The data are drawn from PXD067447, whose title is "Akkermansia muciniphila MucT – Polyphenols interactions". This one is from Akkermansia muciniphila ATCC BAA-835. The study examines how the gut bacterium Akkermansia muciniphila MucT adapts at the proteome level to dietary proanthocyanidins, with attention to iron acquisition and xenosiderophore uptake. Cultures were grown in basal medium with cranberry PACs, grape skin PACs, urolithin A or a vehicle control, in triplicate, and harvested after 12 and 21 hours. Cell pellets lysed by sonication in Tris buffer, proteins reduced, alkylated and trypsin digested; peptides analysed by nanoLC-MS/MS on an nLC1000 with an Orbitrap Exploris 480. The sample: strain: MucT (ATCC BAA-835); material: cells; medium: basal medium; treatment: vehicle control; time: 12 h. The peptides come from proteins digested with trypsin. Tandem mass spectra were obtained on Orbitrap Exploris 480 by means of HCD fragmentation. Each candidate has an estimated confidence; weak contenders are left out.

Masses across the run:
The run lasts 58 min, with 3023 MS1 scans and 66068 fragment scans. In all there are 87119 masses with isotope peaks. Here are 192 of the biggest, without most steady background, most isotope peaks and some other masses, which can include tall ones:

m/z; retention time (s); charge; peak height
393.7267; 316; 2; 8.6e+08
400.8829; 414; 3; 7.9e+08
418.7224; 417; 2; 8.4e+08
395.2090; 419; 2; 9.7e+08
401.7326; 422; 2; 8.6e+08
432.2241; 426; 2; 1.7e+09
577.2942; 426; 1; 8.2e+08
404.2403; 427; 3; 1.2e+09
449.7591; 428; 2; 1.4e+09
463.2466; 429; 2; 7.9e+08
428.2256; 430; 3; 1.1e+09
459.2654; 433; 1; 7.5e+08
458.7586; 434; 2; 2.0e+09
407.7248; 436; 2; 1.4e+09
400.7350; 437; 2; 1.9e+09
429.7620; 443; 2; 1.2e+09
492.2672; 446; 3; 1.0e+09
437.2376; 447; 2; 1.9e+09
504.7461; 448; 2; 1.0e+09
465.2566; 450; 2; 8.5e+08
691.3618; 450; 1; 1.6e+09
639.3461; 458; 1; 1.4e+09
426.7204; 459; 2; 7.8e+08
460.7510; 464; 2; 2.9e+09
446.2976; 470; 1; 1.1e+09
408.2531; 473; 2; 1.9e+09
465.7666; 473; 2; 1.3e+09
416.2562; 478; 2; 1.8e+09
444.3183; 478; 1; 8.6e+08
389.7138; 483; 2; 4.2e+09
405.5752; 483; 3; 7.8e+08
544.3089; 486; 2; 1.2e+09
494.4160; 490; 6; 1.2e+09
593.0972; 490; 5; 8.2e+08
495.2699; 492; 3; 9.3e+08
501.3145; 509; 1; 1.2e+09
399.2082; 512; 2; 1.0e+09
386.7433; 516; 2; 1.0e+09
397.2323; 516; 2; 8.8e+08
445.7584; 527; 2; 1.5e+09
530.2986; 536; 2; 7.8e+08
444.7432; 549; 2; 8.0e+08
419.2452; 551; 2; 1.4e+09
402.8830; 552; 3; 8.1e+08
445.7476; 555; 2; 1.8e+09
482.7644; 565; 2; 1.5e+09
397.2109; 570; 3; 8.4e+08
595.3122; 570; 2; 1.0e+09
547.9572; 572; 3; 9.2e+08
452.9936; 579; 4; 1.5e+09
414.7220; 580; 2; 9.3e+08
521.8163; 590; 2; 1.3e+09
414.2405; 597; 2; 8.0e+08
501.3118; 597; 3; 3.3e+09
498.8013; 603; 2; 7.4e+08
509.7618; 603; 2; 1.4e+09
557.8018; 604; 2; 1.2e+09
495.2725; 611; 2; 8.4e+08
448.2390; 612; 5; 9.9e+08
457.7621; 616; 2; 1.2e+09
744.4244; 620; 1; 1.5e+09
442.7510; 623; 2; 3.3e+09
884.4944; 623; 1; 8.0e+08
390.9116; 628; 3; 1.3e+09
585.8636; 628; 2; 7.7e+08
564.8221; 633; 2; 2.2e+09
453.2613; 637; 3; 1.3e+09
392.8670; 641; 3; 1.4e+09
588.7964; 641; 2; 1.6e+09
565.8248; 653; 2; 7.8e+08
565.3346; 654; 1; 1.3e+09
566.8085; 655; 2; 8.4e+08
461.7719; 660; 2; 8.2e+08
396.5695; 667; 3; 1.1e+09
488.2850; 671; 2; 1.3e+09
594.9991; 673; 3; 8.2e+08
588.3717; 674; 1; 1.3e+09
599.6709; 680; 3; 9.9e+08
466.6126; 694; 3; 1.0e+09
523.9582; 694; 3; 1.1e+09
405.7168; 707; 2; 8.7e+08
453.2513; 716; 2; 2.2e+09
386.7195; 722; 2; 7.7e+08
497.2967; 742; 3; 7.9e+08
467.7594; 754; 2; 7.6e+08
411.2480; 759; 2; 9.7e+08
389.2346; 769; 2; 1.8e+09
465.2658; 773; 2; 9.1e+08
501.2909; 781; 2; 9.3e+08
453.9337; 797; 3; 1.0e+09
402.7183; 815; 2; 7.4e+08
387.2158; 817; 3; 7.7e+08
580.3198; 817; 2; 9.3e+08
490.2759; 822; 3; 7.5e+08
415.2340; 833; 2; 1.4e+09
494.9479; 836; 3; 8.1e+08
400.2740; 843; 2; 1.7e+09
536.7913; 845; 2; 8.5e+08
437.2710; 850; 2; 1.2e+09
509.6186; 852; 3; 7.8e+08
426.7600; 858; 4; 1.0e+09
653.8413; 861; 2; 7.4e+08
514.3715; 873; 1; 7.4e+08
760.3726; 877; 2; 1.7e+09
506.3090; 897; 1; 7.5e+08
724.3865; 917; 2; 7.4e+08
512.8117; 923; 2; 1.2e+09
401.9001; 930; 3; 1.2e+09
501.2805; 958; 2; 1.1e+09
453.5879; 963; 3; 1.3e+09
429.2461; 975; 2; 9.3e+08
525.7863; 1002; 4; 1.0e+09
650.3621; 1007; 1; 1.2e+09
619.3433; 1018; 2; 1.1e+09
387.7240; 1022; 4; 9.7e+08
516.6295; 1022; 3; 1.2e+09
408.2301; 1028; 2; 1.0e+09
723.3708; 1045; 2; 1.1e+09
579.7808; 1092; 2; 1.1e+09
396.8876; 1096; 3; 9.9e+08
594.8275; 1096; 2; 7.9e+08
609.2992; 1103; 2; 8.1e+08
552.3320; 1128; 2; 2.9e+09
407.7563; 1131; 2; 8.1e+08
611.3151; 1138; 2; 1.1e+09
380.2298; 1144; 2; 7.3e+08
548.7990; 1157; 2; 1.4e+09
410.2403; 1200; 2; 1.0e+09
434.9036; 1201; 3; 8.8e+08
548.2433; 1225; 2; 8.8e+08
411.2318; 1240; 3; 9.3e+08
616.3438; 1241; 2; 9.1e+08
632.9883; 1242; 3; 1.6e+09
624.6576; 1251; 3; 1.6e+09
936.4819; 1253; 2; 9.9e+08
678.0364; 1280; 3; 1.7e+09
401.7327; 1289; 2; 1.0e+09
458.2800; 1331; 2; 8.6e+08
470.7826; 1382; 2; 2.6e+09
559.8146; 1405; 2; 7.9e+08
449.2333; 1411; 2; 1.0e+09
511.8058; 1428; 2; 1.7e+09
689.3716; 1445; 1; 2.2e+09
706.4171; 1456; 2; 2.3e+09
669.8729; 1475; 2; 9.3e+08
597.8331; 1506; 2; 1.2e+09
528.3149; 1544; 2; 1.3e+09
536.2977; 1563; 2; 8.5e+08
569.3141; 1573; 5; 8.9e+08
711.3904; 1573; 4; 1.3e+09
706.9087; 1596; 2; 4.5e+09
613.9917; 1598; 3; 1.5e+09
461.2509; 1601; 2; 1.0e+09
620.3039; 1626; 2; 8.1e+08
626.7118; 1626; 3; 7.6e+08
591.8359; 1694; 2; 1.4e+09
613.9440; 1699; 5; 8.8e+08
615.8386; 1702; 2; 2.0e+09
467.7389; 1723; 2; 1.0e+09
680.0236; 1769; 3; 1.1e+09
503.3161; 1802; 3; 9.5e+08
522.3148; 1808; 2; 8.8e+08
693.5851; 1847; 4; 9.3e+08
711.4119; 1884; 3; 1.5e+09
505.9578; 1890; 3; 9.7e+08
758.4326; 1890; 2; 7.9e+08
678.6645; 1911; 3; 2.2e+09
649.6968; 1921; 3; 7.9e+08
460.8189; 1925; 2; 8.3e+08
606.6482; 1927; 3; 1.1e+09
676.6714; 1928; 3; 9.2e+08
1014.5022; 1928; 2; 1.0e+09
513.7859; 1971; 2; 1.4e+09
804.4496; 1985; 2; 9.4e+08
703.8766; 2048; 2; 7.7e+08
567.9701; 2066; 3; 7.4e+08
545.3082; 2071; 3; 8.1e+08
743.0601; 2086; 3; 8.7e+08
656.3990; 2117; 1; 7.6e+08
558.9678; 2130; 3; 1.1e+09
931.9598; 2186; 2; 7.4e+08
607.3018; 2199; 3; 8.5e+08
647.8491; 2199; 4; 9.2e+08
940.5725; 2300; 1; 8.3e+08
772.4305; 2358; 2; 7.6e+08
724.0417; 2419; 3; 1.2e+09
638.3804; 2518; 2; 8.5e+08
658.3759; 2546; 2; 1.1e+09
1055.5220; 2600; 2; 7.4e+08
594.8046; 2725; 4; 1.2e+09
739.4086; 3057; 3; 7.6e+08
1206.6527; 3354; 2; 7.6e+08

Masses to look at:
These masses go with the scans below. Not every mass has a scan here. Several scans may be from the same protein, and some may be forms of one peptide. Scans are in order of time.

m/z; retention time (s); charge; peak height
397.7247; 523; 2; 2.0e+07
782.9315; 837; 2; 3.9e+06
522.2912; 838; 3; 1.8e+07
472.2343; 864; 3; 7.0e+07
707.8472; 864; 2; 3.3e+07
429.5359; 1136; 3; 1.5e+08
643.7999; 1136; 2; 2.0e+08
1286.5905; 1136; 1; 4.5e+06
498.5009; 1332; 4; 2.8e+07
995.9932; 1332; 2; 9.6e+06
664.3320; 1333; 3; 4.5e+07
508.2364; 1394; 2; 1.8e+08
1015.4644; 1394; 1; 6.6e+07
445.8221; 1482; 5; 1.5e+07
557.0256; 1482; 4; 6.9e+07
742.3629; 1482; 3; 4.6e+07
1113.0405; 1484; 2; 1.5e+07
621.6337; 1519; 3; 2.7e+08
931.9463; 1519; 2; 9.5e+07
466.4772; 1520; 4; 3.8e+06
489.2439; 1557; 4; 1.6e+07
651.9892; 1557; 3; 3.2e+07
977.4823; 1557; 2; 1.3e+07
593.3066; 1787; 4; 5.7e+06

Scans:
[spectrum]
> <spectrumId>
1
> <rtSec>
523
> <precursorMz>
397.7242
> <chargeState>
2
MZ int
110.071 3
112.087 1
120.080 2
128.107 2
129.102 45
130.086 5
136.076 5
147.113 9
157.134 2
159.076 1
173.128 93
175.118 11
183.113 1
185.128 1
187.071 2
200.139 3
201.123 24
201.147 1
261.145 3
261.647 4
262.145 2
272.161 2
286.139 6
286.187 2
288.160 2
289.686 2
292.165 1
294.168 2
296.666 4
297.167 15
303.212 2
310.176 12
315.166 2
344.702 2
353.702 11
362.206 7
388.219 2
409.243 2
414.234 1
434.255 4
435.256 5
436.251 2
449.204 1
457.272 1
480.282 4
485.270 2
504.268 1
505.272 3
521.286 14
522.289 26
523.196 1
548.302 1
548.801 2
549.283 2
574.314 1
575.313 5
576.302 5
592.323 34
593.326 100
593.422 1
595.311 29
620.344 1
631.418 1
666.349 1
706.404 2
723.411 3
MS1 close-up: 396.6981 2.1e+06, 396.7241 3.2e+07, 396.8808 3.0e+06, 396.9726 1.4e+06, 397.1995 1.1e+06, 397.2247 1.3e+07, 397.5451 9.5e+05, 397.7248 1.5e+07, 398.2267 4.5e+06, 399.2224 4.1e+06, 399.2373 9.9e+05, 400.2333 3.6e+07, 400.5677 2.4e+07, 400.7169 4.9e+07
Ions assigned: y1+ +K = 147.11, y2+ +Y = 310.18, y3+ +V = 409.24, y4+ +A = 480.28, y5+ +D = 595.31, y6+ +K = 723.41, y6++ = 362.21, b2+ +AK = 200.14, b3+ +D = 315.17, b5+ +AV = 485.27, y1-H2O+ = 129.10, y1-NH3+ = 130.09, y2-H2O+ = 292.17, b2-NH3+ = 183.11, imm. Y = 136.08
Rank 1: AKDAVYK
Probability correct: 0.99
Also possible: none found

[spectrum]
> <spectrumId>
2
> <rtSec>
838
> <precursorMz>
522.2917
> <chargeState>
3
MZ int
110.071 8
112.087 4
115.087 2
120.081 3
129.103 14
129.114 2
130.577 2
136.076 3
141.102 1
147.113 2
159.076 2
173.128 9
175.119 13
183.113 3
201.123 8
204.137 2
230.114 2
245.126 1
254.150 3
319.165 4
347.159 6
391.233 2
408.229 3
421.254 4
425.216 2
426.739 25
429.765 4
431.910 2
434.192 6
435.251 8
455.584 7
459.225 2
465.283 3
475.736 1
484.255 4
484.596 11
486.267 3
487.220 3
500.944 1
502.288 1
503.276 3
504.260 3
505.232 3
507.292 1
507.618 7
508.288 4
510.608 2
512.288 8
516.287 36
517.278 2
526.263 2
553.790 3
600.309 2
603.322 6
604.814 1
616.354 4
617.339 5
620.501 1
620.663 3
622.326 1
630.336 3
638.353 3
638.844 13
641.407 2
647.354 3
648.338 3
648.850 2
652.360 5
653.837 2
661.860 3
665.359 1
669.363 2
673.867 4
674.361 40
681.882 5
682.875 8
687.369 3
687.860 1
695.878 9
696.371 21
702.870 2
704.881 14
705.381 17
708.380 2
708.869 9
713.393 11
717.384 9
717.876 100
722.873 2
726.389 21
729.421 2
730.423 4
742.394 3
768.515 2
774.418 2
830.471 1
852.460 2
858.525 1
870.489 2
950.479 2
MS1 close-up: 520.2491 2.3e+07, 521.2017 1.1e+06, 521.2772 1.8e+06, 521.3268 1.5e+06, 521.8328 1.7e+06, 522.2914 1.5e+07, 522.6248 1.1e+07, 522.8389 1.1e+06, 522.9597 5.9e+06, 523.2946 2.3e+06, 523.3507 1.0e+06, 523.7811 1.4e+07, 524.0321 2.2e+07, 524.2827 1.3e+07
Ions assigned: y1+ +R = 175.12, y3+ +YS = 425.22, y4+ +T = 526.26, y6+ +GL = 696.37, y7+ +R = 852.46, y7++ = 426.74, y8++ +D = 484.26, y11++ +AVR = 647.35, y12++ +A = 682.88, y12+++ = 455.58, y13++ +S = 726.39, y13+++ = 484.60, b2+ +IS = 201.12, b7+ = 713.39, b8++ +R = 435.25, b12++ = 652.36, b13++ +S = 695.88, y2-NH3+ = 245.13, y5-NH3+ = 622.33, y8-NH3+ = 950.48, y8-NH3++ = 475.74, y9-NH3++ = 553.79, y10-NH3++ = 603.32, y11-H2O++ = 638.35, y11-NH3++ = 638.84, y12-H2O++ = 673.87, y12-NH3++ = 674.36, y13-H2O++ = 717.38, y13-NH3++ = 717.88, b2-H2O+ = 183.11, b3-H2O+ = 254.15, b13-NH3++ = 687.37, a2+ = 173.13, p-H2O+++ = 516.29, SA internal = 159.08, SAA internal = 230.11, imm. R-NH3 = 112.09, imm. R = 129.11, imm. Y = 136.08
Rank 1: ISAAVRDRGLTYSR
Probability correct: 0.99
Also possible: none found

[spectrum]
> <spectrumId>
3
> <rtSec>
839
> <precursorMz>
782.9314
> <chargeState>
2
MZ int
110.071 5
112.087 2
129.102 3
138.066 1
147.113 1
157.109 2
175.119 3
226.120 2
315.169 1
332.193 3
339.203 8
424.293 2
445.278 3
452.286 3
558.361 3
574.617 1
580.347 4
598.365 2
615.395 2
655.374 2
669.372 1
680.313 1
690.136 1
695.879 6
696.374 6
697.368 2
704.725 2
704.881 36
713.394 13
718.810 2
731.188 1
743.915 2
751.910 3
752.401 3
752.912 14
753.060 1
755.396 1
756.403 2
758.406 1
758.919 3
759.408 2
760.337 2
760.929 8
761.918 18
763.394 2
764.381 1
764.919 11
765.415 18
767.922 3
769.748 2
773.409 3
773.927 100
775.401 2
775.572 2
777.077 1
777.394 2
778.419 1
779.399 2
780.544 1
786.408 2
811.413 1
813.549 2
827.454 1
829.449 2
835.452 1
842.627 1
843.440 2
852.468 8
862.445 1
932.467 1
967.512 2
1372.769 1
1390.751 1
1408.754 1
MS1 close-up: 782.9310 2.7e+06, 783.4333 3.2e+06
Same neutral mass as scan 2, at another charge and at about the same time. Recurring here: scan 2's b7+, b13++, y1+, y6+ and y7+.
Ions assigned: y1+ +R = 175.12, y6+ = 696.37, y7+ +R = 852.47, y8+ +D = 967.51, b6+ = 598.37, b7+ +D = 713.39, b13+ = 1390.75, b13++ = 695.88, y1-H2O+ = 157.11, y7-NH3+ = 835.45, b6-H2O+ = 580.35, p-H2O++ = 773.93, imm. R-NH3 = 112.09
Rank 1: ISAAVRDRGLTYSR
Probability correct: 0.90
Also possible: none found

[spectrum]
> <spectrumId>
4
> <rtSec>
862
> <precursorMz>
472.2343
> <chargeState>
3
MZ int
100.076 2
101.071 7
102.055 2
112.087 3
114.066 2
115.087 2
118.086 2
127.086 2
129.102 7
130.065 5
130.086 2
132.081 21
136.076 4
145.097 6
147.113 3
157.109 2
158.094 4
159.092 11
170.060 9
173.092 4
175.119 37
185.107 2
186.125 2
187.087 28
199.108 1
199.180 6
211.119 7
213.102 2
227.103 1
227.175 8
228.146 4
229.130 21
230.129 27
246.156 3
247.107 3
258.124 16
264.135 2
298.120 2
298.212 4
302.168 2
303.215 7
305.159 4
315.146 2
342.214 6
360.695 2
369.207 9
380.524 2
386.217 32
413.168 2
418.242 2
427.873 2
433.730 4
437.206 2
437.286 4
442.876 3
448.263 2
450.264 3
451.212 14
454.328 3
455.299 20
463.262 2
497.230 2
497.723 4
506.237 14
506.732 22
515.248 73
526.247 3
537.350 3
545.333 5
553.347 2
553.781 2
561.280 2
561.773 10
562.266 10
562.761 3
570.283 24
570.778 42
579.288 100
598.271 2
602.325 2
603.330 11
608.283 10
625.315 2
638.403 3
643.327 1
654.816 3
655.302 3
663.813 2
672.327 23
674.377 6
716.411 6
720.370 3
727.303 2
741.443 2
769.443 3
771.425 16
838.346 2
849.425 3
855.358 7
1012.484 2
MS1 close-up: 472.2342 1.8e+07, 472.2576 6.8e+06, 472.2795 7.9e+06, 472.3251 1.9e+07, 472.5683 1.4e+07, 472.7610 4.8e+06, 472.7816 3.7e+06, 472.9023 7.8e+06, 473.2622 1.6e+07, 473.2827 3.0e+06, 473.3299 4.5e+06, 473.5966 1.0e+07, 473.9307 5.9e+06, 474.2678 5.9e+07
Ions assigned: y1+ +K = 147.11, y2+ +R = 303.22, y3+ +D = 418.24, y5++ +YR = 369.21, y6++ +E = 433.73, y8++ +QY = 579.29, y9++ +W = 672.33, b2+ +AW = 258.12, y1-H2O+ = 129.10, y1-NH3+ = 130.09, y5-NH3+ = 720.37, y5-NH3++ = 360.70, y6-NH3+ = 849.43, y7-NH3+ = 1012.48, y8-H2O++ = 570.28, y8-NH3++ = 570.78, y9-NH3++ = 663.81, a2+ = 230.13, imm. Q = 101.07, imm. E = 102.06, imm. R-NH3 = 112.09, imm. Y = 136.08, imm. W = 159.09
Rank 1: AWQYEYRDRK
Probability correct: 0.99
Also possible: none found

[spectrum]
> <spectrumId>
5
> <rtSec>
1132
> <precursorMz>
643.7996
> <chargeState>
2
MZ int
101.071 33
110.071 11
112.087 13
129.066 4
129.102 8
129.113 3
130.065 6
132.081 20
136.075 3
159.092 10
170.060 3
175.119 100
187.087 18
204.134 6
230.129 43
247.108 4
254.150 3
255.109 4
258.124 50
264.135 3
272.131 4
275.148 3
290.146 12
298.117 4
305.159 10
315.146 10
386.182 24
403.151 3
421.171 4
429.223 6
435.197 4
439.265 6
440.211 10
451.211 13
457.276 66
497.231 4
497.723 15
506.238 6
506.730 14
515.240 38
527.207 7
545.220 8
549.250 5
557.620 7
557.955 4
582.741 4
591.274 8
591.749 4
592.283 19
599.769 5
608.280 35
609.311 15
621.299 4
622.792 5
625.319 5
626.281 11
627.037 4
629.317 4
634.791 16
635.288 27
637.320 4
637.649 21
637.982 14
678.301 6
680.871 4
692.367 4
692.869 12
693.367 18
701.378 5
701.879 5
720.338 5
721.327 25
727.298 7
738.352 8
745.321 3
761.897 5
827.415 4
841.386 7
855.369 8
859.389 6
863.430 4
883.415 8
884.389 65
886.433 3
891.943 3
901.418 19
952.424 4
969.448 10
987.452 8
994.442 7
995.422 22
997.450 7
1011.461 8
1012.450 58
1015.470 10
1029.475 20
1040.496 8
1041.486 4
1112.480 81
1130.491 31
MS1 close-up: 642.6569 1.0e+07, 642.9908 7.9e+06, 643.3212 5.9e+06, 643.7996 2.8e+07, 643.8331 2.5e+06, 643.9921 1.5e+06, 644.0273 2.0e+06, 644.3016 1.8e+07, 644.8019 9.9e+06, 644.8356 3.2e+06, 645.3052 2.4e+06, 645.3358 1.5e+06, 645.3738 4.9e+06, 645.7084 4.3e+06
Compared with scan 4, this peptide measures about 128.10 Da lighter. Recurring here: that scan's b2+. Moved by the same mass, divided by the ion's charge: that scan's y2+ to 175.12 (y1+ here), y3+ to 290.15 (y2+ here), y5++ to 305.16 (y4++ here), y8++ to 515.24 (y7++ here), y9++ to 608.28 (y8++ here).
Ions assigned: y1+ +R = 175.12, y2+ +D = 290.15, y4+ +YR = 609.31, y4++ = 305.16, y5+ +E = 738.35, y6+ +Y = 901.42, y6++ = 451.21, y7+ +Q = 1029.48, y7++ = 515.24, y8++ +W = 608.28, b2+ +AW = 258.12, b3+ +Q = 386.18, b4+ +Y = 549.25, b7+ +EYR = 997.45, b8+ +D = 1112.48, y3-NH3+ = 429.22, y4-NH3+ = 592.28, y5-H2O+ = 720.34, y5-NH3+ = 721.33, y6-NH3+ = 884.39, y7-H2O+ = 1011.46, y7-NH3+ = 1012.45, y7-H2O++ = 506.24, y7-NH3++ = 506.73, y8-NH3++ = 599.77, a2+ = 230.13, p-H2O++ = 634.79, p-NH3++ = 635.29, WQ internal = 315.15, QYE internal = 421.17, YRD internal = 435.20, imm. Q = 101.07, imm. R-NH3 = 112.09, imm. R = 129.11, imm. Y = 136.08, imm. W = 159.09
Rank 1: AWQYEYRDR
Probability correct: 0.99
Also possible: none found

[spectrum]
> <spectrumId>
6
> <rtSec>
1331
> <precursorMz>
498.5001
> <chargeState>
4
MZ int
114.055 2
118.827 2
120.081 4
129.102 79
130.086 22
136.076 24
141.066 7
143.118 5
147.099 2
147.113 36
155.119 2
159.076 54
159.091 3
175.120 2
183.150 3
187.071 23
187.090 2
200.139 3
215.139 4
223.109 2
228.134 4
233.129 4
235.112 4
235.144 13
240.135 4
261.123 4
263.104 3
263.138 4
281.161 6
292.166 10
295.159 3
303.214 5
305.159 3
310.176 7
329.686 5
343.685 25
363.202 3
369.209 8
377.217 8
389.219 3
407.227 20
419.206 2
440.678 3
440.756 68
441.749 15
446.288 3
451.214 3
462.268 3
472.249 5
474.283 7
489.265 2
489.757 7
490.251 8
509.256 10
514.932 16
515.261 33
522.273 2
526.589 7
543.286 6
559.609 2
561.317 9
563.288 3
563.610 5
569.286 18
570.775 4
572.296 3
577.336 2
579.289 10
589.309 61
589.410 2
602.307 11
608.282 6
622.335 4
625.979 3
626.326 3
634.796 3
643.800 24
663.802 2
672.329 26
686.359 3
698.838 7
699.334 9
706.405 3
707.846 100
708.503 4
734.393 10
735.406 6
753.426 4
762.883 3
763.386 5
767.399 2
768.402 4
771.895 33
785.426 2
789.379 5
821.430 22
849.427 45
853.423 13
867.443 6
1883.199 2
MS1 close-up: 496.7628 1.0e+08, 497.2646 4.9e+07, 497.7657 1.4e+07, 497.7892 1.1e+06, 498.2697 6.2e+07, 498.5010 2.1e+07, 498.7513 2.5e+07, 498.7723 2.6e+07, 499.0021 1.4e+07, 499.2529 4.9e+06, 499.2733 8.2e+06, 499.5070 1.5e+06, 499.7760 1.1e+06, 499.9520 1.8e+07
Compared with scan 4, the neutral mass is about 576.29 Da heavier. Recurring here: that scan's y1+, y2+, y5++, y8++ and y9++.
Ions assigned: y1+ +K = 147.11, y2+ +R = 303.21, y5++ +YRD = 369.21, y7++ +YE = 515.26, y8++ +Q = 579.29, y9++ +W = 672.33, y10++ +A = 707.85, y11++ +K = 771.90, y11+++ = 514.93, y12++ +Y = 853.42, y12+++ = 569.29, y13+++ +V = 602.31, b2+ +DA = 187.07, y1-H2O+ = 129.10, y1-NH3+ = 130.09, y6-NH3+ = 849.43, y8-NH3++ = 570.78, y10-H2O++ = 698.84, y10-NH3++ = 699.33, y11-H2O++ = 762.88, y11-NH3++ = 763.39, a2+ = 159.08, KA internal = 200.14, VY-CO internal = 235.14, VY internal = 263.14, YK internal = 292.17, YKA internal = 363.20, AVYK internal = 462.27, imm. Y = 136.08, imm. W = 159.09
Rank 1: DAVYKAWQYEYRDRK
Probability correct: 0.99
Also possible: none found
Looks chimeric with: DFRGLPYK/2 at m/z 498.27, with b2+ = 263.10, y2+ = 310.18, y3+ = 407.23, b3+ = 419.21, y5+ = 577.34, b5+ = 589.31, b6+ = 686.36

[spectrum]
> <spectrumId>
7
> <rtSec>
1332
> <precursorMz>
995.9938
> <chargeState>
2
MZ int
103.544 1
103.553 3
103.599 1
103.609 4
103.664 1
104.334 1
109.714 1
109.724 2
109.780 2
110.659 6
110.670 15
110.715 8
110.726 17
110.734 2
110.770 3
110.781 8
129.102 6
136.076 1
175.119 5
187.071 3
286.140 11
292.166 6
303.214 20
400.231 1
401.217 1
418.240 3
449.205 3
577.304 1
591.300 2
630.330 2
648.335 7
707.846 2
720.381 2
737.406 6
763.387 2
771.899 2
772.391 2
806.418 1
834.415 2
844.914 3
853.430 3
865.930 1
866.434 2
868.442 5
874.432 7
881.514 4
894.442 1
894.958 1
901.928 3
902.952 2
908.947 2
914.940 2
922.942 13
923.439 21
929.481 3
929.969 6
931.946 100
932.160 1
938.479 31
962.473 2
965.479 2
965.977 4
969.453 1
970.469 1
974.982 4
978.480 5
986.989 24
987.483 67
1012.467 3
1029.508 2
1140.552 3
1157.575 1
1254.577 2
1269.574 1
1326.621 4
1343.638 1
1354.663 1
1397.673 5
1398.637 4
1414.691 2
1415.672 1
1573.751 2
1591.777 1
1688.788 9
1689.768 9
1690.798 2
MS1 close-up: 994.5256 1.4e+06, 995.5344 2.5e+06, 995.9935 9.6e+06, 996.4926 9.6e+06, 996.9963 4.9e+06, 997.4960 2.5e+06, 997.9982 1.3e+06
Same neutral mass as scan 6, in a different charge state and at about the same time. Shared peaks include scan 6's b2+, y2+, y10++, y11++ and y12++.
Ions assigned: y2+ +RK = 303.21, y3+ +D = 418.24, y5+ +YR = 737.41, y6+ +E = 866.43, y7+ +Y = 1029.51, y8+ +Q = 1157.58, y9+ +W = 1343.64, y10+ +A = 1414.69, y10++ = 707.85, y11++ +K = 771.90, y12++ +Y = 853.43, y13++ +V = 902.95, y14++ +A = 938.48, b2+ +DA = 187.07, b3+ +V = 286.14, b4+ +Y = 449.21, b5+ +K = 577.30, b6+ +A = 648.34, b7+ +W = 834.42, b8+ +Q = 962.47, b10+ +YE = 1254.58, b12+ +YR = 1573.75, b13+ +D = 1688.79, b14++ +R = 922.94, y1-H2O+ = 129.10, y3-H2O+ = 400.23, y3-NH3+ = 401.22, y5-NH3+ = 720.38, y7-NH3+ = 1012.47, y8-NH3+ = 1140.55, y9-NH3+ = 1326.62, y10-NH3+ = 1397.67, y11-NH3++ = 763.39, y12-NH3++ = 844.91, y13-NH3++ = 894.44, y14-H2O++ = 929.48, y14-NH3++ = 929.97, b6-H2O+ = 630.33, a7+ = 806.42, p-H2O++ = 986.99, p-NH3++ = 987.48, YK internal = 292.17, YRDR internal = 591.30, imm. Y = 136.08, b14++ iso1 = 923.44
Rank 1: DAVYKAWQYEYRDRK
Probability correct: 0.99
Also possible: none found

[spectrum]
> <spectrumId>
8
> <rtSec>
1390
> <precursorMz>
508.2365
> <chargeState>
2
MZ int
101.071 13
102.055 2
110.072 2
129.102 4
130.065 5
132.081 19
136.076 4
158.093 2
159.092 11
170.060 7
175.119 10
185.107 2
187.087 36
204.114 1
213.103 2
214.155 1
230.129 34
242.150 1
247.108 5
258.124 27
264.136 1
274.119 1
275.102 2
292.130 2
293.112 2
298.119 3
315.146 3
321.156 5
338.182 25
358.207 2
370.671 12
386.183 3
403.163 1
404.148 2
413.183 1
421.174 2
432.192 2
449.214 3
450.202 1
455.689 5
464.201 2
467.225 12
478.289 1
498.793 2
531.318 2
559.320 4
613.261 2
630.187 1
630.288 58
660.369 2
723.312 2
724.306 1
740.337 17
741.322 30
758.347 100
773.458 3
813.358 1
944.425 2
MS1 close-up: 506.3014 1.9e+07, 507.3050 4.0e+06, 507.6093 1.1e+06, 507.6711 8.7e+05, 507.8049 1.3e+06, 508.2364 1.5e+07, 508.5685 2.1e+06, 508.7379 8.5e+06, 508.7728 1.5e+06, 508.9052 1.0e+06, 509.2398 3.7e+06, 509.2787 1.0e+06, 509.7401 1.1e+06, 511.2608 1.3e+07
Against scan 5, the neutral mass is about 271.13 Da lighter. The peaks in common include that scan's b2+, b3+ and y1+. Shifted by that mass: scan 5's y4+ to 338.18 (y2+ here), y5+ to 467.23 (y3+ here), y6+ to 630.29 (y4+ here), y7+ to 758.35 (y5+ here).
Ions assigned: y1+ +R = 175.12, y2+ +Y = 338.18, y3+ +E = 467.23, y4+ +Y = 630.29, y5+ +Q = 758.35, y6+ +W = 944.43, b2+ +AW = 258.12, b3+ +Q = 386.18, y1-NH3+ = 158.09, y2-NH3+ = 321.16, y3-H2O+ = 449.21, y3-NH3+ = 450.20, y4-NH3+ = 613.26, y5-H2O+ = 740.34, y5-NH3+ = 741.32, y5-H2O++ = 370.67, y6-NH3++ = 464.20, a2+ = 230.13, QY-CO internal = 264.14, YE-H2O internal = 275.10, QY internal = 292.13, YE internal = 293.11, WQ internal = 315.15, QYE-H2O internal = 403.16, QYE internal = 421.17, imm. Q = 101.07, imm. E = 102.06, imm. Y = 136.08, imm. W = 159.09
Rank 1: AWQYEYR
Probability correct: 0.99
Also possible: none found

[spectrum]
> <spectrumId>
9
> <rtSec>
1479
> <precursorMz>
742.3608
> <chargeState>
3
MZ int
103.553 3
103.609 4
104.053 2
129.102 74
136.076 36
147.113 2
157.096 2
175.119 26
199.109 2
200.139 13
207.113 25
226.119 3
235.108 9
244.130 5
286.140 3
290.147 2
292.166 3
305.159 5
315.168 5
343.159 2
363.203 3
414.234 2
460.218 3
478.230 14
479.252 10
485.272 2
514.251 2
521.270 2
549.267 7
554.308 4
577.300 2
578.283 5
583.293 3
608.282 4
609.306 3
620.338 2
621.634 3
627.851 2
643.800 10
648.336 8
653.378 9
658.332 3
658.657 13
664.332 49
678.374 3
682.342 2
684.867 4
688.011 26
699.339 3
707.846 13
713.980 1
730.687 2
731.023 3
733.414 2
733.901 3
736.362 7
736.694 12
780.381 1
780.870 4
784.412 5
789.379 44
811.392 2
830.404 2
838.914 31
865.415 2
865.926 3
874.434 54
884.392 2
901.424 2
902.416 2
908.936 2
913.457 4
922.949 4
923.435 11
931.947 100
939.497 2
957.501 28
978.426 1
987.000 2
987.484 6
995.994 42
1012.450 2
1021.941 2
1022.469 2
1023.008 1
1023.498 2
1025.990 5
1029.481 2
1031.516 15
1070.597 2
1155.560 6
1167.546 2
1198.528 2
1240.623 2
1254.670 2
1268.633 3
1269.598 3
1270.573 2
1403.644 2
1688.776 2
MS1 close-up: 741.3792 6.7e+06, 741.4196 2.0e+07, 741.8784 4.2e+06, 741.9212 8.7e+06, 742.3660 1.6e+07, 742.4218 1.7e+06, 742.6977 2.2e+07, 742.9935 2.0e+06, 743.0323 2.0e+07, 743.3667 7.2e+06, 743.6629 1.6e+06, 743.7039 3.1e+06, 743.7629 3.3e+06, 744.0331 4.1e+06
Relative to scan 5, this peptide measures about 938.48 Da heavier. Recurring here: that scan's y1+, y2+, y4+, y4++, y6+, y7+ and y8++.
Ions assigned: y1+ +R = 175.12, y2+ +D = 290.15, y4+ +YR = 609.31, y4++ = 305.16, y6+ +YE = 901.42, y7+ +Q = 1029.48, y8++ +W = 608.28, y9++ +A = 643.80, y10++ +K = 707.85, y11++ +Y = 789.38, y12++ +V = 838.91, y13++ +A = 874.43, y14++ +D = 931.95, y14+++ = 621.63, y15++ +K = 995.99, y15+++ = 664.33, y16++ +A = 1031.52, y16+++ = 688.01, b2+ +YA = 235.11, b3+ +K = 363.20, b4+ +D = 478.23, b5+ +A = 549.27, b6+ +V = 648.34, b7+ +Y = 811.39, b8+ +K = 939.50, b16++ = 1025.99, y6-NH3+ = 884.39, y7-NH3+ = 1012.45, y8-NH3+ = 1198.53, y10-NH3++ = 699.34, y11-H2O++ = 780.38, y11-NH3++ = 780.87, y12-NH3++ = 830.40, y13-NH3++ = 865.93, y14-H2O++ = 922.95, y14-NH3++ = 923.44, y15-NH3++ = 987.48, y16-NH3++ = 1023.01, b4-H2O+ = 460.22, a2+ = 207.11, a5+ = 521.27, a6+ = 620.34, p-H2O+++ = 736.36, p-NH3+++ = 736.69, AK internal = 200.14, KD internal = 244.13, DAV internal = 286.14, YK internal = 292.17, AKD internal = 315.17, KDAV internal = 414.23, imm. Y = 136.08
Rank 1: YAKDAVYKAWQYEYRDR
Probability correct: 0.90
Also possible: none found
Looks chimeric with: RGTPAAVMENQIPEEVKEAR/3 at m/z 742.38, with b6+ = 554.31, b7+ = 653.38, b8+ = 784.41, b9+ = 913.46, y8+ = 957.50, b11+ = 1155.56

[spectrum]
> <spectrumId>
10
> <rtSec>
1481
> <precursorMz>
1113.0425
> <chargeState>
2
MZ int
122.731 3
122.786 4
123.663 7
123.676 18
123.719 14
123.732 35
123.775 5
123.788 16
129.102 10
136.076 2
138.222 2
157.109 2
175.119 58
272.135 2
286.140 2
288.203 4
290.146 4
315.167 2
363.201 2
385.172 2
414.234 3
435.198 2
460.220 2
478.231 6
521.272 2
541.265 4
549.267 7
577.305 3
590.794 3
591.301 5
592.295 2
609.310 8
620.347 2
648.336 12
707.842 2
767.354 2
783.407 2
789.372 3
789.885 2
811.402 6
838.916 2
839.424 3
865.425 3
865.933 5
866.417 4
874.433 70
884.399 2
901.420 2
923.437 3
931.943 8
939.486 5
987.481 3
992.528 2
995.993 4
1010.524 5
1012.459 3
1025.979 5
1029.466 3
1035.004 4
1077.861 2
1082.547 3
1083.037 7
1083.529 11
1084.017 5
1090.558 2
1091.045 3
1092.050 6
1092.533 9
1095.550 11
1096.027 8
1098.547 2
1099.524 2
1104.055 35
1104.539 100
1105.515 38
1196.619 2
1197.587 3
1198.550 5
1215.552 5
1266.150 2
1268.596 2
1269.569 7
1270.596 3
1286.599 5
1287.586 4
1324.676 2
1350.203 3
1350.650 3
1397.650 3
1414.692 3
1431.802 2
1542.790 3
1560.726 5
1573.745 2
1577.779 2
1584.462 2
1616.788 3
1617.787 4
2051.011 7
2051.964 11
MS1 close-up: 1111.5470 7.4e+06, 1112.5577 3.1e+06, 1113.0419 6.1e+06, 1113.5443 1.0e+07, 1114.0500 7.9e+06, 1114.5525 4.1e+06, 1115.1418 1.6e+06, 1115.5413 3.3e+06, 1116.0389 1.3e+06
The same neutral mass as scan 9, in a different charge state and at about the same time. Shared peaks include that scan's y6+, y7+, y10++, y11++, y12++, y13++, y14++ and y15++.
Ions assigned: y1+ +R = 175.12, y2+ +D = 290.15, y4+ +YR = 609.31, y6+ +YE = 901.42, y7+ +Q = 1029.47, y8+ +W = 1215.55, y9+ +A = 1286.60, y10+ +K = 1414.69, y10++ = 707.84, y11+ +Y = 1577.78, y11++ = 789.37, y12++ +V = 838.92, y13++ +A = 874.43, y14++ +D = 931.94, y15++ +K = 995.99, b3+ +YAK = 363.20, b4+ +D = 478.23, b5+ +A = 549.27, b6+ +V = 648.34, b7+ +Y = 811.40, b8+ +K = 939.49, b9+ +A = 1010.52, b10+ +W = 1196.62, b11+ +Q = 1324.68, b13+ +YE = 1616.79, b16++ +YRD = 1025.98, y1-H2O+ = 157.11, y2-H2O+ = 272.14, y4-H2O+ = 591.30, y4-NH3+ = 592.30, y6-NH3+ = 884.40, y7-NH3+ = 1012.46, y8-NH3+ = 1198.55, y9-H2O+ = 1268.60, y9-NH3+ = 1269.57, y10-NH3+ = 1397.65, y11-NH3+ = 1560.73, y13-H2O++ = 865.43, y13-NH3++ = 865.93, y14-NH3++ = 923.44, y15-NH3++ = 987.48, b4-H2O+ = 460.22, b9-H2O+ = 992.53, a5+ = 521.27, a7+ = 783.41, p-H2O++ = 1104.06, p-NH3++ = 1104.54, DAV internal = 286.14, AKD internal = 315.17, KDAV internal = 414.23, YRD internal = 435.20, imm. Y = 136.08, y12++ iso1 = 839.42, b13+ iso1 = 1617.79
Rank 1: YAKDAVYKAWQYEYRDR
Probability correct: 0.99
Also possible: none found

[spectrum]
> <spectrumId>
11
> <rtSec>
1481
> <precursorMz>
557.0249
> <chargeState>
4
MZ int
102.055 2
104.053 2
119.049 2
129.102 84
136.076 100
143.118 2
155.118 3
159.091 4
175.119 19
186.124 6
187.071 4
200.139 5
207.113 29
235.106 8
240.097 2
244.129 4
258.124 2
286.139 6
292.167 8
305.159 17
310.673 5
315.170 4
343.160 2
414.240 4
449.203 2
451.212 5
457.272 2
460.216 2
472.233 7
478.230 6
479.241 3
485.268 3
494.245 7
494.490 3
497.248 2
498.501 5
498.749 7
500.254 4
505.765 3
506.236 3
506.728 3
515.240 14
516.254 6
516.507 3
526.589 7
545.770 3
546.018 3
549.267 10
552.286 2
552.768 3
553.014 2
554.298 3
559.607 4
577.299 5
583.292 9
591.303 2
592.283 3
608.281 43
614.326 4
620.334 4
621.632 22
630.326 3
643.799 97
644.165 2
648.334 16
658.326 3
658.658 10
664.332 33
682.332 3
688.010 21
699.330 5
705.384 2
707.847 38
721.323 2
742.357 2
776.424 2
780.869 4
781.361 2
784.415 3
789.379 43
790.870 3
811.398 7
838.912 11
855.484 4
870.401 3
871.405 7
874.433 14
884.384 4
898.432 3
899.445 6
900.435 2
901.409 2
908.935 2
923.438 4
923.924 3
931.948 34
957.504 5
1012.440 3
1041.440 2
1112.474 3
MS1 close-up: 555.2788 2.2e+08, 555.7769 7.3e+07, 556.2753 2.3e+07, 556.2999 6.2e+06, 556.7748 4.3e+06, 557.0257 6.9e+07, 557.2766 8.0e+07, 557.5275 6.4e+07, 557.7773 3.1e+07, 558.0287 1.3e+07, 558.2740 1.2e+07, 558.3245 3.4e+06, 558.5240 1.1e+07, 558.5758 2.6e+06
Same neutral mass as scan 10, at another charge and at about the same time. Recurring here: scan 10's b7+, y1+, y6+, y10++, y11++, y12++, y13++ and y14++.
Ions assigned: y1+ +R = 175.12, y4++ +YRD = 305.16, y6+ +YE = 901.41, y6++ = 451.21, y7++ +Q = 515.24, y8++ +W = 608.28, y9++ +A = 643.80, y10++ +K = 707.85, y10+++ = 472.23, y11++ +Y = 789.38, y11+++ = 526.59, y12++ +V = 838.91, y12+++ = 559.61, y13++ +A = 874.43, y13+++ = 583.29, y14++ +D = 931.95, y14+++ = 621.63, y15+++ +K = 664.33, y15++++ = 498.50, y16+++ +A = 688.01, b2+ +YA = 235.11, b4+ +KD = 478.23, b5+ +A = 549.27, b6+ +V = 648.33, b7+ +Y = 811.40, b9++ +KA = 505.77, y4-H2O+ = 591.30, y4-NH3+ = 592.28, y5-NH3+ = 721.32, y6-NH3+ = 884.38, y7-NH3+ = 1012.44, y7-H2O++ = 506.24, y7-NH3++ = 506.73, y10-NH3++ = 699.33, y11-NH3++ = 780.87, y14-NH3++ = 923.44, b4-H2O+ = 460.22, b6-H2O+ = 630.33, a2+ = 207.11, p-NH3++++ = 552.77, DA internal = 187.07, AK internal = 200.14, KD internal = 244.13, AW internal = 258.12, DAV internal = 286.14, YK internal = 292.17, DAVY internal = 449.20, imm. E = 102.06, imm. Y = 136.08, imm. W = 159.09, y15++++ iso1 = 498.75, p-NH3++++ iso1 = 553.01
Rank 1: YAKDAVYKAWQYEYRDR
Probability correct: 0.99
Also possible: none found

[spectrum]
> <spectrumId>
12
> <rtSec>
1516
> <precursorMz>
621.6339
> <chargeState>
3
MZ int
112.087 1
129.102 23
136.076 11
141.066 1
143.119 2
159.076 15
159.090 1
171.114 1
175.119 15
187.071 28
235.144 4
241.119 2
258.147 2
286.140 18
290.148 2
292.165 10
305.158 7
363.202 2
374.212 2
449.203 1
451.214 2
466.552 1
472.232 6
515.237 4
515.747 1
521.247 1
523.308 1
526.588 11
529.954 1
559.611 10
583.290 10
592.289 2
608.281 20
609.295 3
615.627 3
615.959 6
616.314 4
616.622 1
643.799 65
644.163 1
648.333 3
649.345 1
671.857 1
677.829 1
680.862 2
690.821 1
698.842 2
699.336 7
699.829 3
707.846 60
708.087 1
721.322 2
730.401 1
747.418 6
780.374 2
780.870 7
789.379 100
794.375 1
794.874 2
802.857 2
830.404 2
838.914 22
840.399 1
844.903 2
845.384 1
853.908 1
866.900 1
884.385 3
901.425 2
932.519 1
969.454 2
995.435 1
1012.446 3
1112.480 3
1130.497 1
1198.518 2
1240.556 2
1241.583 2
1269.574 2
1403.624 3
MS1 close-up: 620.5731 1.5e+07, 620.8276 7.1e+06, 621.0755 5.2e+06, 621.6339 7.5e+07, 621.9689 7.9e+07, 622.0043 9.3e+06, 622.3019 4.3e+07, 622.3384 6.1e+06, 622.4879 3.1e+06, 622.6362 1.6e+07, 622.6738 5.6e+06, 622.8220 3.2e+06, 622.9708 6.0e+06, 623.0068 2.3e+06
Compared with scan 6, this peptide measures about 128.09 Da lighter. Shared peaks include scan 6's b2+. Moved by the same mass, divided by the ion's charge: scan 6's y2+ to 175.12 (y1+ here), y5++ to 305.16 (y4++ here), y7++ to 451.21 (y6++ here), y8++ to 515.24 (y7++ here), y9++ to 608.28 (y8++ here).
Ions assigned: y1+ +R = 175.12, y2+ +D = 290.15, y4++ +YR = 305.16, y6+ +YE = 901.43, y6++ = 451.21, y7++ +Q = 515.24, y8++ +W = 608.28, y9++ +A = 643.80, y10++ +K = 707.85, y11++ +Y = 789.38, y11+++ = 526.59, y12++ +V = 838.91, y12+++ = 559.61, y13+++ +A = 583.29, b2+ +DA = 187.07, b3+ +V = 286.14, b4+ +Y = 449.20, b6+ +KA = 648.33, y4-NH3+ = 592.29, y5-NH3+ = 721.32, y6-NH3+ = 884.39, y7-NH3+ = 1012.45, y8-NH3+ = 1198.52, y9-NH3+ = 1269.57, y10-H2O++ = 698.84, y10-NH3++ = 699.34, y11-H2O++ = 780.37, y11-NH3++ = 780.87, y12-NH3++ = 830.40, a2+ = 159.08, a3+ = 258.15, p-H2O+++ = 615.63, p-NH3+++ = 615.96, AV-CO internal = 143.12, AV internal = 171.11, YK internal = 292.17, YKA internal = 363.20, imm. R-NH3 = 112.09, imm. Y = 136.08, imm. W = 159.09
Rank 1: DAVYKAWQYEYRDR
Probability correct: 0.99
Also possible: none found

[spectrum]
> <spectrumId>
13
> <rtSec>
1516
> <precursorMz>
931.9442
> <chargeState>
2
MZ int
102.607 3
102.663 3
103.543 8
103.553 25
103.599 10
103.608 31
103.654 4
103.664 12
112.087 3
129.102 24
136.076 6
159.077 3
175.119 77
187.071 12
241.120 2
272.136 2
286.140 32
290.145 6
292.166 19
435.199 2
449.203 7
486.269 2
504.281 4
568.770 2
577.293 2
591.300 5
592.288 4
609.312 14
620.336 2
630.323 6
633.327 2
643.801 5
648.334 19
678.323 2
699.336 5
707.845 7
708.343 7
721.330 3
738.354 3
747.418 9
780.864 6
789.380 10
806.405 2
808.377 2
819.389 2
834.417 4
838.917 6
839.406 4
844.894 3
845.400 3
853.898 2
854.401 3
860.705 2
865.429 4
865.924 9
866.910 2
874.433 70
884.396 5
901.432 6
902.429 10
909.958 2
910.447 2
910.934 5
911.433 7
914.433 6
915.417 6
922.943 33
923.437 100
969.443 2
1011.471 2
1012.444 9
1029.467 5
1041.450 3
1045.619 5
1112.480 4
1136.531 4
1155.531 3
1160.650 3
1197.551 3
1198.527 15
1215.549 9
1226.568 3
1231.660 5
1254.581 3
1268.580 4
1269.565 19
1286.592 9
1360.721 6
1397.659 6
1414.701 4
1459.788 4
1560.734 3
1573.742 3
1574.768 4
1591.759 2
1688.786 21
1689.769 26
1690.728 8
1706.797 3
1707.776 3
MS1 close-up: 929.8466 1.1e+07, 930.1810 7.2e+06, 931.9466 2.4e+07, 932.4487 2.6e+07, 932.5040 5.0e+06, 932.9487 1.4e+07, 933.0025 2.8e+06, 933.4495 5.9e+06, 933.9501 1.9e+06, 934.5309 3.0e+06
The same neutral mass as scan 12, in a different charge state and at about the same time. Recurring here: scan 12's b4+, b6+, y1+, y2+, y9++, y10++, y11++ and y12++.
Ions assigned: y1+ +R = 175.12, y2+ +D = 290.15, y4+ +YR = 609.31, y5+ +E = 738.35, y7+ +QY = 1029.47, y8+ +W = 1215.55, y9+ +A = 1286.59, y9++ = 643.80, y10+ +K = 1414.70, y10++ = 707.85, y11++ +Y = 789.38, y12++ +V = 838.92, y13++ +A = 874.43, b2+ +DA = 187.07, b3+ +V = 286.14, b4+ +Y = 449.20, b5+ +K = 577.29, b6+ +A = 648.33, b7+ +W = 834.42, b10+ +QYE = 1254.58, b12+ +YR = 1573.74, b13+ +D = 1688.79, b13++ = 844.89, y2-H2O+ = 272.14, y4-H2O+ = 591.30, y4-NH3+ = 592.29, y5-NH3+ = 721.33, y6-NH3+ = 884.40, y7-H2O+ = 1011.47, y7-NH3+ = 1012.44, y8-H2O+ = 1197.55, y8-NH3+ = 1198.53, y9-H2O+ = 1268.58, y9-NH3+ = 1269.57, y10-NH3+ = 1397.66, y10-NH3++ = 699.34, y11-NH3+ = 1560.73, y11-NH3++ = 780.86, y13-H2O++ = 865.43, y13-NH3++ = 865.92, b6-H2O+ = 630.32, a2+ = 159.08, p-H2O++ = 922.94, p-NH3++ = 923.44, YK internal = 292.17, YRD internal = 435.20, imm. R-NH3 = 112.09, imm. Y = 136.08, y10++ iso1 = 708.34, b13++ iso1 = 845.40
Rank 1: DAVYKAWQYEYRDR
Probability correct: 0.99
Also possible: none found

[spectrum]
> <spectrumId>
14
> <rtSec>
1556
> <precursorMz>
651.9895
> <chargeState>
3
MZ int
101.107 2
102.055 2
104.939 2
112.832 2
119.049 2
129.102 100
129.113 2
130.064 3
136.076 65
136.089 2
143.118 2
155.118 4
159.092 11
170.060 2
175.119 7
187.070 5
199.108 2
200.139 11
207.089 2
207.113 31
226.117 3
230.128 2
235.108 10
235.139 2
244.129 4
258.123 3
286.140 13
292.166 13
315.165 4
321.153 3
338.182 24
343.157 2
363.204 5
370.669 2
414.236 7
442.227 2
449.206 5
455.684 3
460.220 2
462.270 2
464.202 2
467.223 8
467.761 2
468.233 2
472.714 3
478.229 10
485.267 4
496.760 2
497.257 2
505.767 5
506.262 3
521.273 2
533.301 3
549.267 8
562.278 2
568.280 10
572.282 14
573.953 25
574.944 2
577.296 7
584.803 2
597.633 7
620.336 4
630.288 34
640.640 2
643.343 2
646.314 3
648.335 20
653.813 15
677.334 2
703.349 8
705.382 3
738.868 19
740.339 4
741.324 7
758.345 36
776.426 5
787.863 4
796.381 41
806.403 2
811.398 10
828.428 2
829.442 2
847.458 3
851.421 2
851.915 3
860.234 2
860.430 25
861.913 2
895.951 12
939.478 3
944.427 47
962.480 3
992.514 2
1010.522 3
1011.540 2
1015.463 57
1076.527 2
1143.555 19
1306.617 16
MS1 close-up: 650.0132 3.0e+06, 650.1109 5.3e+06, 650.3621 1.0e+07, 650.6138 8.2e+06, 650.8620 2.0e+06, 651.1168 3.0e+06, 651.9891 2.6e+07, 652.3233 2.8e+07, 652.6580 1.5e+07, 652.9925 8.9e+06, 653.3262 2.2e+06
Relative to scan 9, this peptide measures about 271.11 Da lighter. Recurring here: scan 9's b2+, b3+, b4+, b5+, b6+, b7+ and y1+. Shifted by that mass, divided by the ion's charge: scan 9's y4+ to 338.18 (y2+ here), y8++ to 472.71 (y6++ here), y10++ to 572.28 (y8++ here), y11++ to 653.81 (y9++ here), y12++ to 703.35 (y10++ here).
Ions assigned: y1+ +R = 175.12, y2+ +Y = 338.18, y3+ +E = 467.22, y4+ +Y = 630.29, y5+ +Q = 758.35, y6+ +W = 944.43, y6++ = 472.71, y7+ +A = 1015.46, y8+ +K = 1143.56, y8++ = 572.28, y9+ +Y = 1306.62, y9++ = 653.81, y10++ +V = 703.35, y11++ +A = 738.87, y12++ +D = 796.38, y13++ +K = 860.43, y13+++ = 573.95, y14++ +A = 895.95, y14+++ = 597.63, b2+ +YA = 235.11, b3+ +K = 363.20, b4+ +D = 478.23, b5+ +A = 549.27, b6+ +V = 648.34, b7+ +Y = 811.40, b9+ +KA = 1010.52, b9++ = 505.77, y2-NH3+ = 321.15, y5-H2O+ = 740.34, y5-NH3+ = 741.32, y5-H2O++ = 370.67, y6-NH3++ = 464.20, y12-NH3++ = 787.86, y13-H2O++ = 851.42, y13-NH3++ = 851.92, b4-H2O+ = 460.22, b9-H2O+ = 992.51, b9-H2O++ = 496.76, b9-NH3++ = 497.26, a2+ = 207.11, a5+ = 521.27, a6+ = 620.34, p-NH3+++ = 646.31, DA internal = 187.07, AK internal = 200.14, AW-CO internal = 230.13, KD internal = 244.13, AW internal = 258.12, DAV internal = 286.14, YK internal = 292.17, AKD internal = 315.17, KDAV internal = 414.24, DAVY internal = 449.21, AVYK internal = 462.27, imm. K = 101.11, imm. E = 102.06, imm. R = 129.11, imm. Y = 136.08, imm. W = 159.09
Rank 1: YAKDAVYKAWQYEYR
Probability correct: 0.99
Also possible: none found

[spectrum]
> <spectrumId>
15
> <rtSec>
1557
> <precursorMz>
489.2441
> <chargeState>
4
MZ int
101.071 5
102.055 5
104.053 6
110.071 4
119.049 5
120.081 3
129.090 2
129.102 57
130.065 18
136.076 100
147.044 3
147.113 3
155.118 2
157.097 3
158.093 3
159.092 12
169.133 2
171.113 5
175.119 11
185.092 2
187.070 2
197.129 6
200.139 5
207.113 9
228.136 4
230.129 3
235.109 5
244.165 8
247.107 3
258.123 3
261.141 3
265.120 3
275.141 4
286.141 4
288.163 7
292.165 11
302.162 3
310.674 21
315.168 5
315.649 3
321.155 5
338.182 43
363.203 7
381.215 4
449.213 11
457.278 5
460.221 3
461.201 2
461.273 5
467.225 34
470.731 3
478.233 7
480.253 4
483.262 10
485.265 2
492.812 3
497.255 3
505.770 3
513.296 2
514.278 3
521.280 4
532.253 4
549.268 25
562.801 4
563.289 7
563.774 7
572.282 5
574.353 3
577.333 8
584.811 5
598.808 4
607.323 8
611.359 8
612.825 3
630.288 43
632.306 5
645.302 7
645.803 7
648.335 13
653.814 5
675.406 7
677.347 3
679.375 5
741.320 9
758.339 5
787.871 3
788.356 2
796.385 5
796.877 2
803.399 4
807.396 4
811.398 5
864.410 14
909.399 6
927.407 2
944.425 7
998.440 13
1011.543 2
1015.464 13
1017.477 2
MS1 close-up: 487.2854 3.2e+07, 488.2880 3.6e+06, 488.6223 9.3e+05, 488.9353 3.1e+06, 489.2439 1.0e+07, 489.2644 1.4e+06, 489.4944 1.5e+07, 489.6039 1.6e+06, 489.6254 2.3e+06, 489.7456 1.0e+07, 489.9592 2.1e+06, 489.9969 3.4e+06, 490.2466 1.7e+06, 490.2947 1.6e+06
The same neutral mass as scan 14, in a different charge state and at about the same time. The peaks in common include that scan's y3+, y4+, y5+, y6+, y7+, y8++, y9++ and y12++.
Ions assigned: y1+ +R = 175.12, y2+ +Y = 338.18, y3+ +E = 467.23, y4+ +Y = 630.29, y4++ = 315.65, y5+ +Q = 758.34, y6+ +W = 944.43, y7+ +A = 1015.46, y8++ +K = 572.28, y9++ +Y = 653.81, y12++ +DAV = 796.39, b2+ +YA = 235.11, b3+ +K = 363.20, b4+ +D = 478.23, b5+ +A = 549.27, b5++ = 275.14, b6+ +V = 648.34, b7+ +Y = 811.40, b9++ +KA = 505.77, b10++ +W = 598.81, y1-NH3+ = 158.09, y2-NH3+ = 321.16, y3-H2O+ = 449.21, y5-NH3+ = 741.32, y6-NH3+ = 927.41, y7-NH3+ = 998.44, y8-NH3++ = 563.77, y9-NH3++ = 645.30, y12-NH3++ = 787.87, b4-H2O+ = 460.22, b4-NH3+ = 461.20, b9-NH3++ = 497.26, a2+ = 207.11, AV internal = 171.11, DA internal = 187.07, AK internal = 200.14, AW-CO internal = 230.13, AW internal = 258.12, DAV internal = 286.14, YK internal = 292.17, AKD internal = 315.17, KAWQ internal = 514.28, imm. Q = 101.07, imm. E = 102.06, imm. Y = 136.08, imm. W = 159.09, y9-NH3++ iso1 = 645.80
Rank 1: YAKDAVYKAWQYEYR
Probability correct: 0.99
Also possible: none found

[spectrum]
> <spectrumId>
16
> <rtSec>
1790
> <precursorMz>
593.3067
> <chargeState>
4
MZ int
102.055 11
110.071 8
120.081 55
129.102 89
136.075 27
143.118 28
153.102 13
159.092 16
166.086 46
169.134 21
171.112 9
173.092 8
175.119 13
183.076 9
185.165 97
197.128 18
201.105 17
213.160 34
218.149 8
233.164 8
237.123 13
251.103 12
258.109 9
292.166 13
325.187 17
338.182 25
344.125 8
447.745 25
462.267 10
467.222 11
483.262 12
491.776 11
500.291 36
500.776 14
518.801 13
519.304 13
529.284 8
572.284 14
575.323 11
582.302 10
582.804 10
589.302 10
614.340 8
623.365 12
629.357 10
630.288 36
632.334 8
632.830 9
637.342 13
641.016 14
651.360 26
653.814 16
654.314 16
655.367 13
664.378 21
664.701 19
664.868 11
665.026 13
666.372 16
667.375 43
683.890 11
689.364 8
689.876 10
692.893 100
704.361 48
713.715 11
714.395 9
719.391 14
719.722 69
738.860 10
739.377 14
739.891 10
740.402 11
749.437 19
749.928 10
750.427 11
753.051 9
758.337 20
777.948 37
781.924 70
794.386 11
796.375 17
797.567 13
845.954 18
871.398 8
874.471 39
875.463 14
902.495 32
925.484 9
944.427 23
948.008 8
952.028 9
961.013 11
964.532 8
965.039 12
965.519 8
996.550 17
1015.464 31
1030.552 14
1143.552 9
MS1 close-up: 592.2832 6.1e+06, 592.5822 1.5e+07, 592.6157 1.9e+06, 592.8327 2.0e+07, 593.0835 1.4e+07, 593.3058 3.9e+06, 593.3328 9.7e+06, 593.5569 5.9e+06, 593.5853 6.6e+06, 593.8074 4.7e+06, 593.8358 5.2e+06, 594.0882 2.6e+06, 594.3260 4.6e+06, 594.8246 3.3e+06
Against scan 15, the neutral mass is about 416.25 Da heavier. Recurring here: that scan's y3+, y4+, y5+, y6+, y7+, y8++, y9++ and y12++. Moved by the same mass, divided by the ion's charge: scan 15's b2+ to 651.36 (b5+ here), b5+ to 965.52 (b8+ here), b5++ to 483.26 (b8++ here).
Ions assigned: y1+ +R = 175.12, y2+ +Y = 338.18, y3+ +E = 467.22, y4+ +Y = 630.29, y5+ +Q = 758.34, y6+ +W = 944.43, y7+ +A = 1015.46, y8+ +K = 1143.55, y8++ = 572.28, y9++ +Y = 653.81, y11++ +AV = 738.86, y12++ +D = 796.38, y17+++ = 753.05, b5+ = 651.36, b7++ +KD = 447.75, b8+ +A = 965.52, b8++ = 483.26, b10++ +VY = 614.34, a2+ = 233.16, a5+ = 623.37, AVYK internal = 462.27, RYAK internal = 519.30, imm. E = 102.06, imm. F = 120.08, imm. Y = 136.08, imm. W = 159.09, y9++ iso1 = 654.31
Rank 1: LFRYAKDAVYKAWQYEYR
Probability correct: 0.99
Also possible: none found

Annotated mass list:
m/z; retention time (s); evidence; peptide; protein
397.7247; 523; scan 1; AKDAVYK; rplT
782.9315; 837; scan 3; ISAAVRDRGLTYSR; rplT
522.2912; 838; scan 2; ISAAVRDRGLTYSR; rplT
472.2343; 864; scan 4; AWQYEYRDRK; rplT
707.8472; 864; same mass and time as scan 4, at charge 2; AWQYEYRDRK; rplT
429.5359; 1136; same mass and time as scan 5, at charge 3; AWQYEYRDR; rplT
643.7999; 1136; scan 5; AWQYEYRDR; rplT
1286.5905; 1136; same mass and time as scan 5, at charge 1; AWQYEYRDR; rplT
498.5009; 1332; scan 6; DAVYKAWQYEYRDRK; rplT
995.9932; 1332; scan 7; DAVYKAWQYEYRDRK; rplT
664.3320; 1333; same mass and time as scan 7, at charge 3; DAVYKAWQYEYRDRK; rplT
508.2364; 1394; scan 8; AWQYEYR; rplT
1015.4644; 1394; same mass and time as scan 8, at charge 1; AWQYEYR; rplT
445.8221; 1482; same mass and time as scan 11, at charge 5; YAKDAVYKAWQYEYRDR; rplT
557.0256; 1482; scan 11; YAKDAVYKAWQYEYRDR; rplT
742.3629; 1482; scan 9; YAKDAVYKAWQYEYRDR; rplT
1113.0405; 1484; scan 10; YAKDAVYKAWQYEYRDR; rplT
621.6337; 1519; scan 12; DAVYKAWQYEYRDR; rplT
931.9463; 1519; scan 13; DAVYKAWQYEYRDR; rplT
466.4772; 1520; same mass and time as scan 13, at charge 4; DAVYKAWQYEYRDR; rplT
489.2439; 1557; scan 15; YAKDAVYKAWQYEYR; rplT
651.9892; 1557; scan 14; YAKDAVYKAWQYEYR; rplT
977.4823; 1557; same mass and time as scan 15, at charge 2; YAKDAVYKAWQYEYR; rplT
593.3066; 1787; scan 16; LFRYAKDAVYKAWQYEYR; rplT

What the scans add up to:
- Scans 1, 2, 3, 4, 5, 6, 7, 8, 9, 10, 11, 12, 13, 14, 15 and 16: 10 peptides of Large ribosomal subunit protein bL20 (rplT, B2ULJ1). These scans cover residues 31-51 and 65-78 of its 127 residues.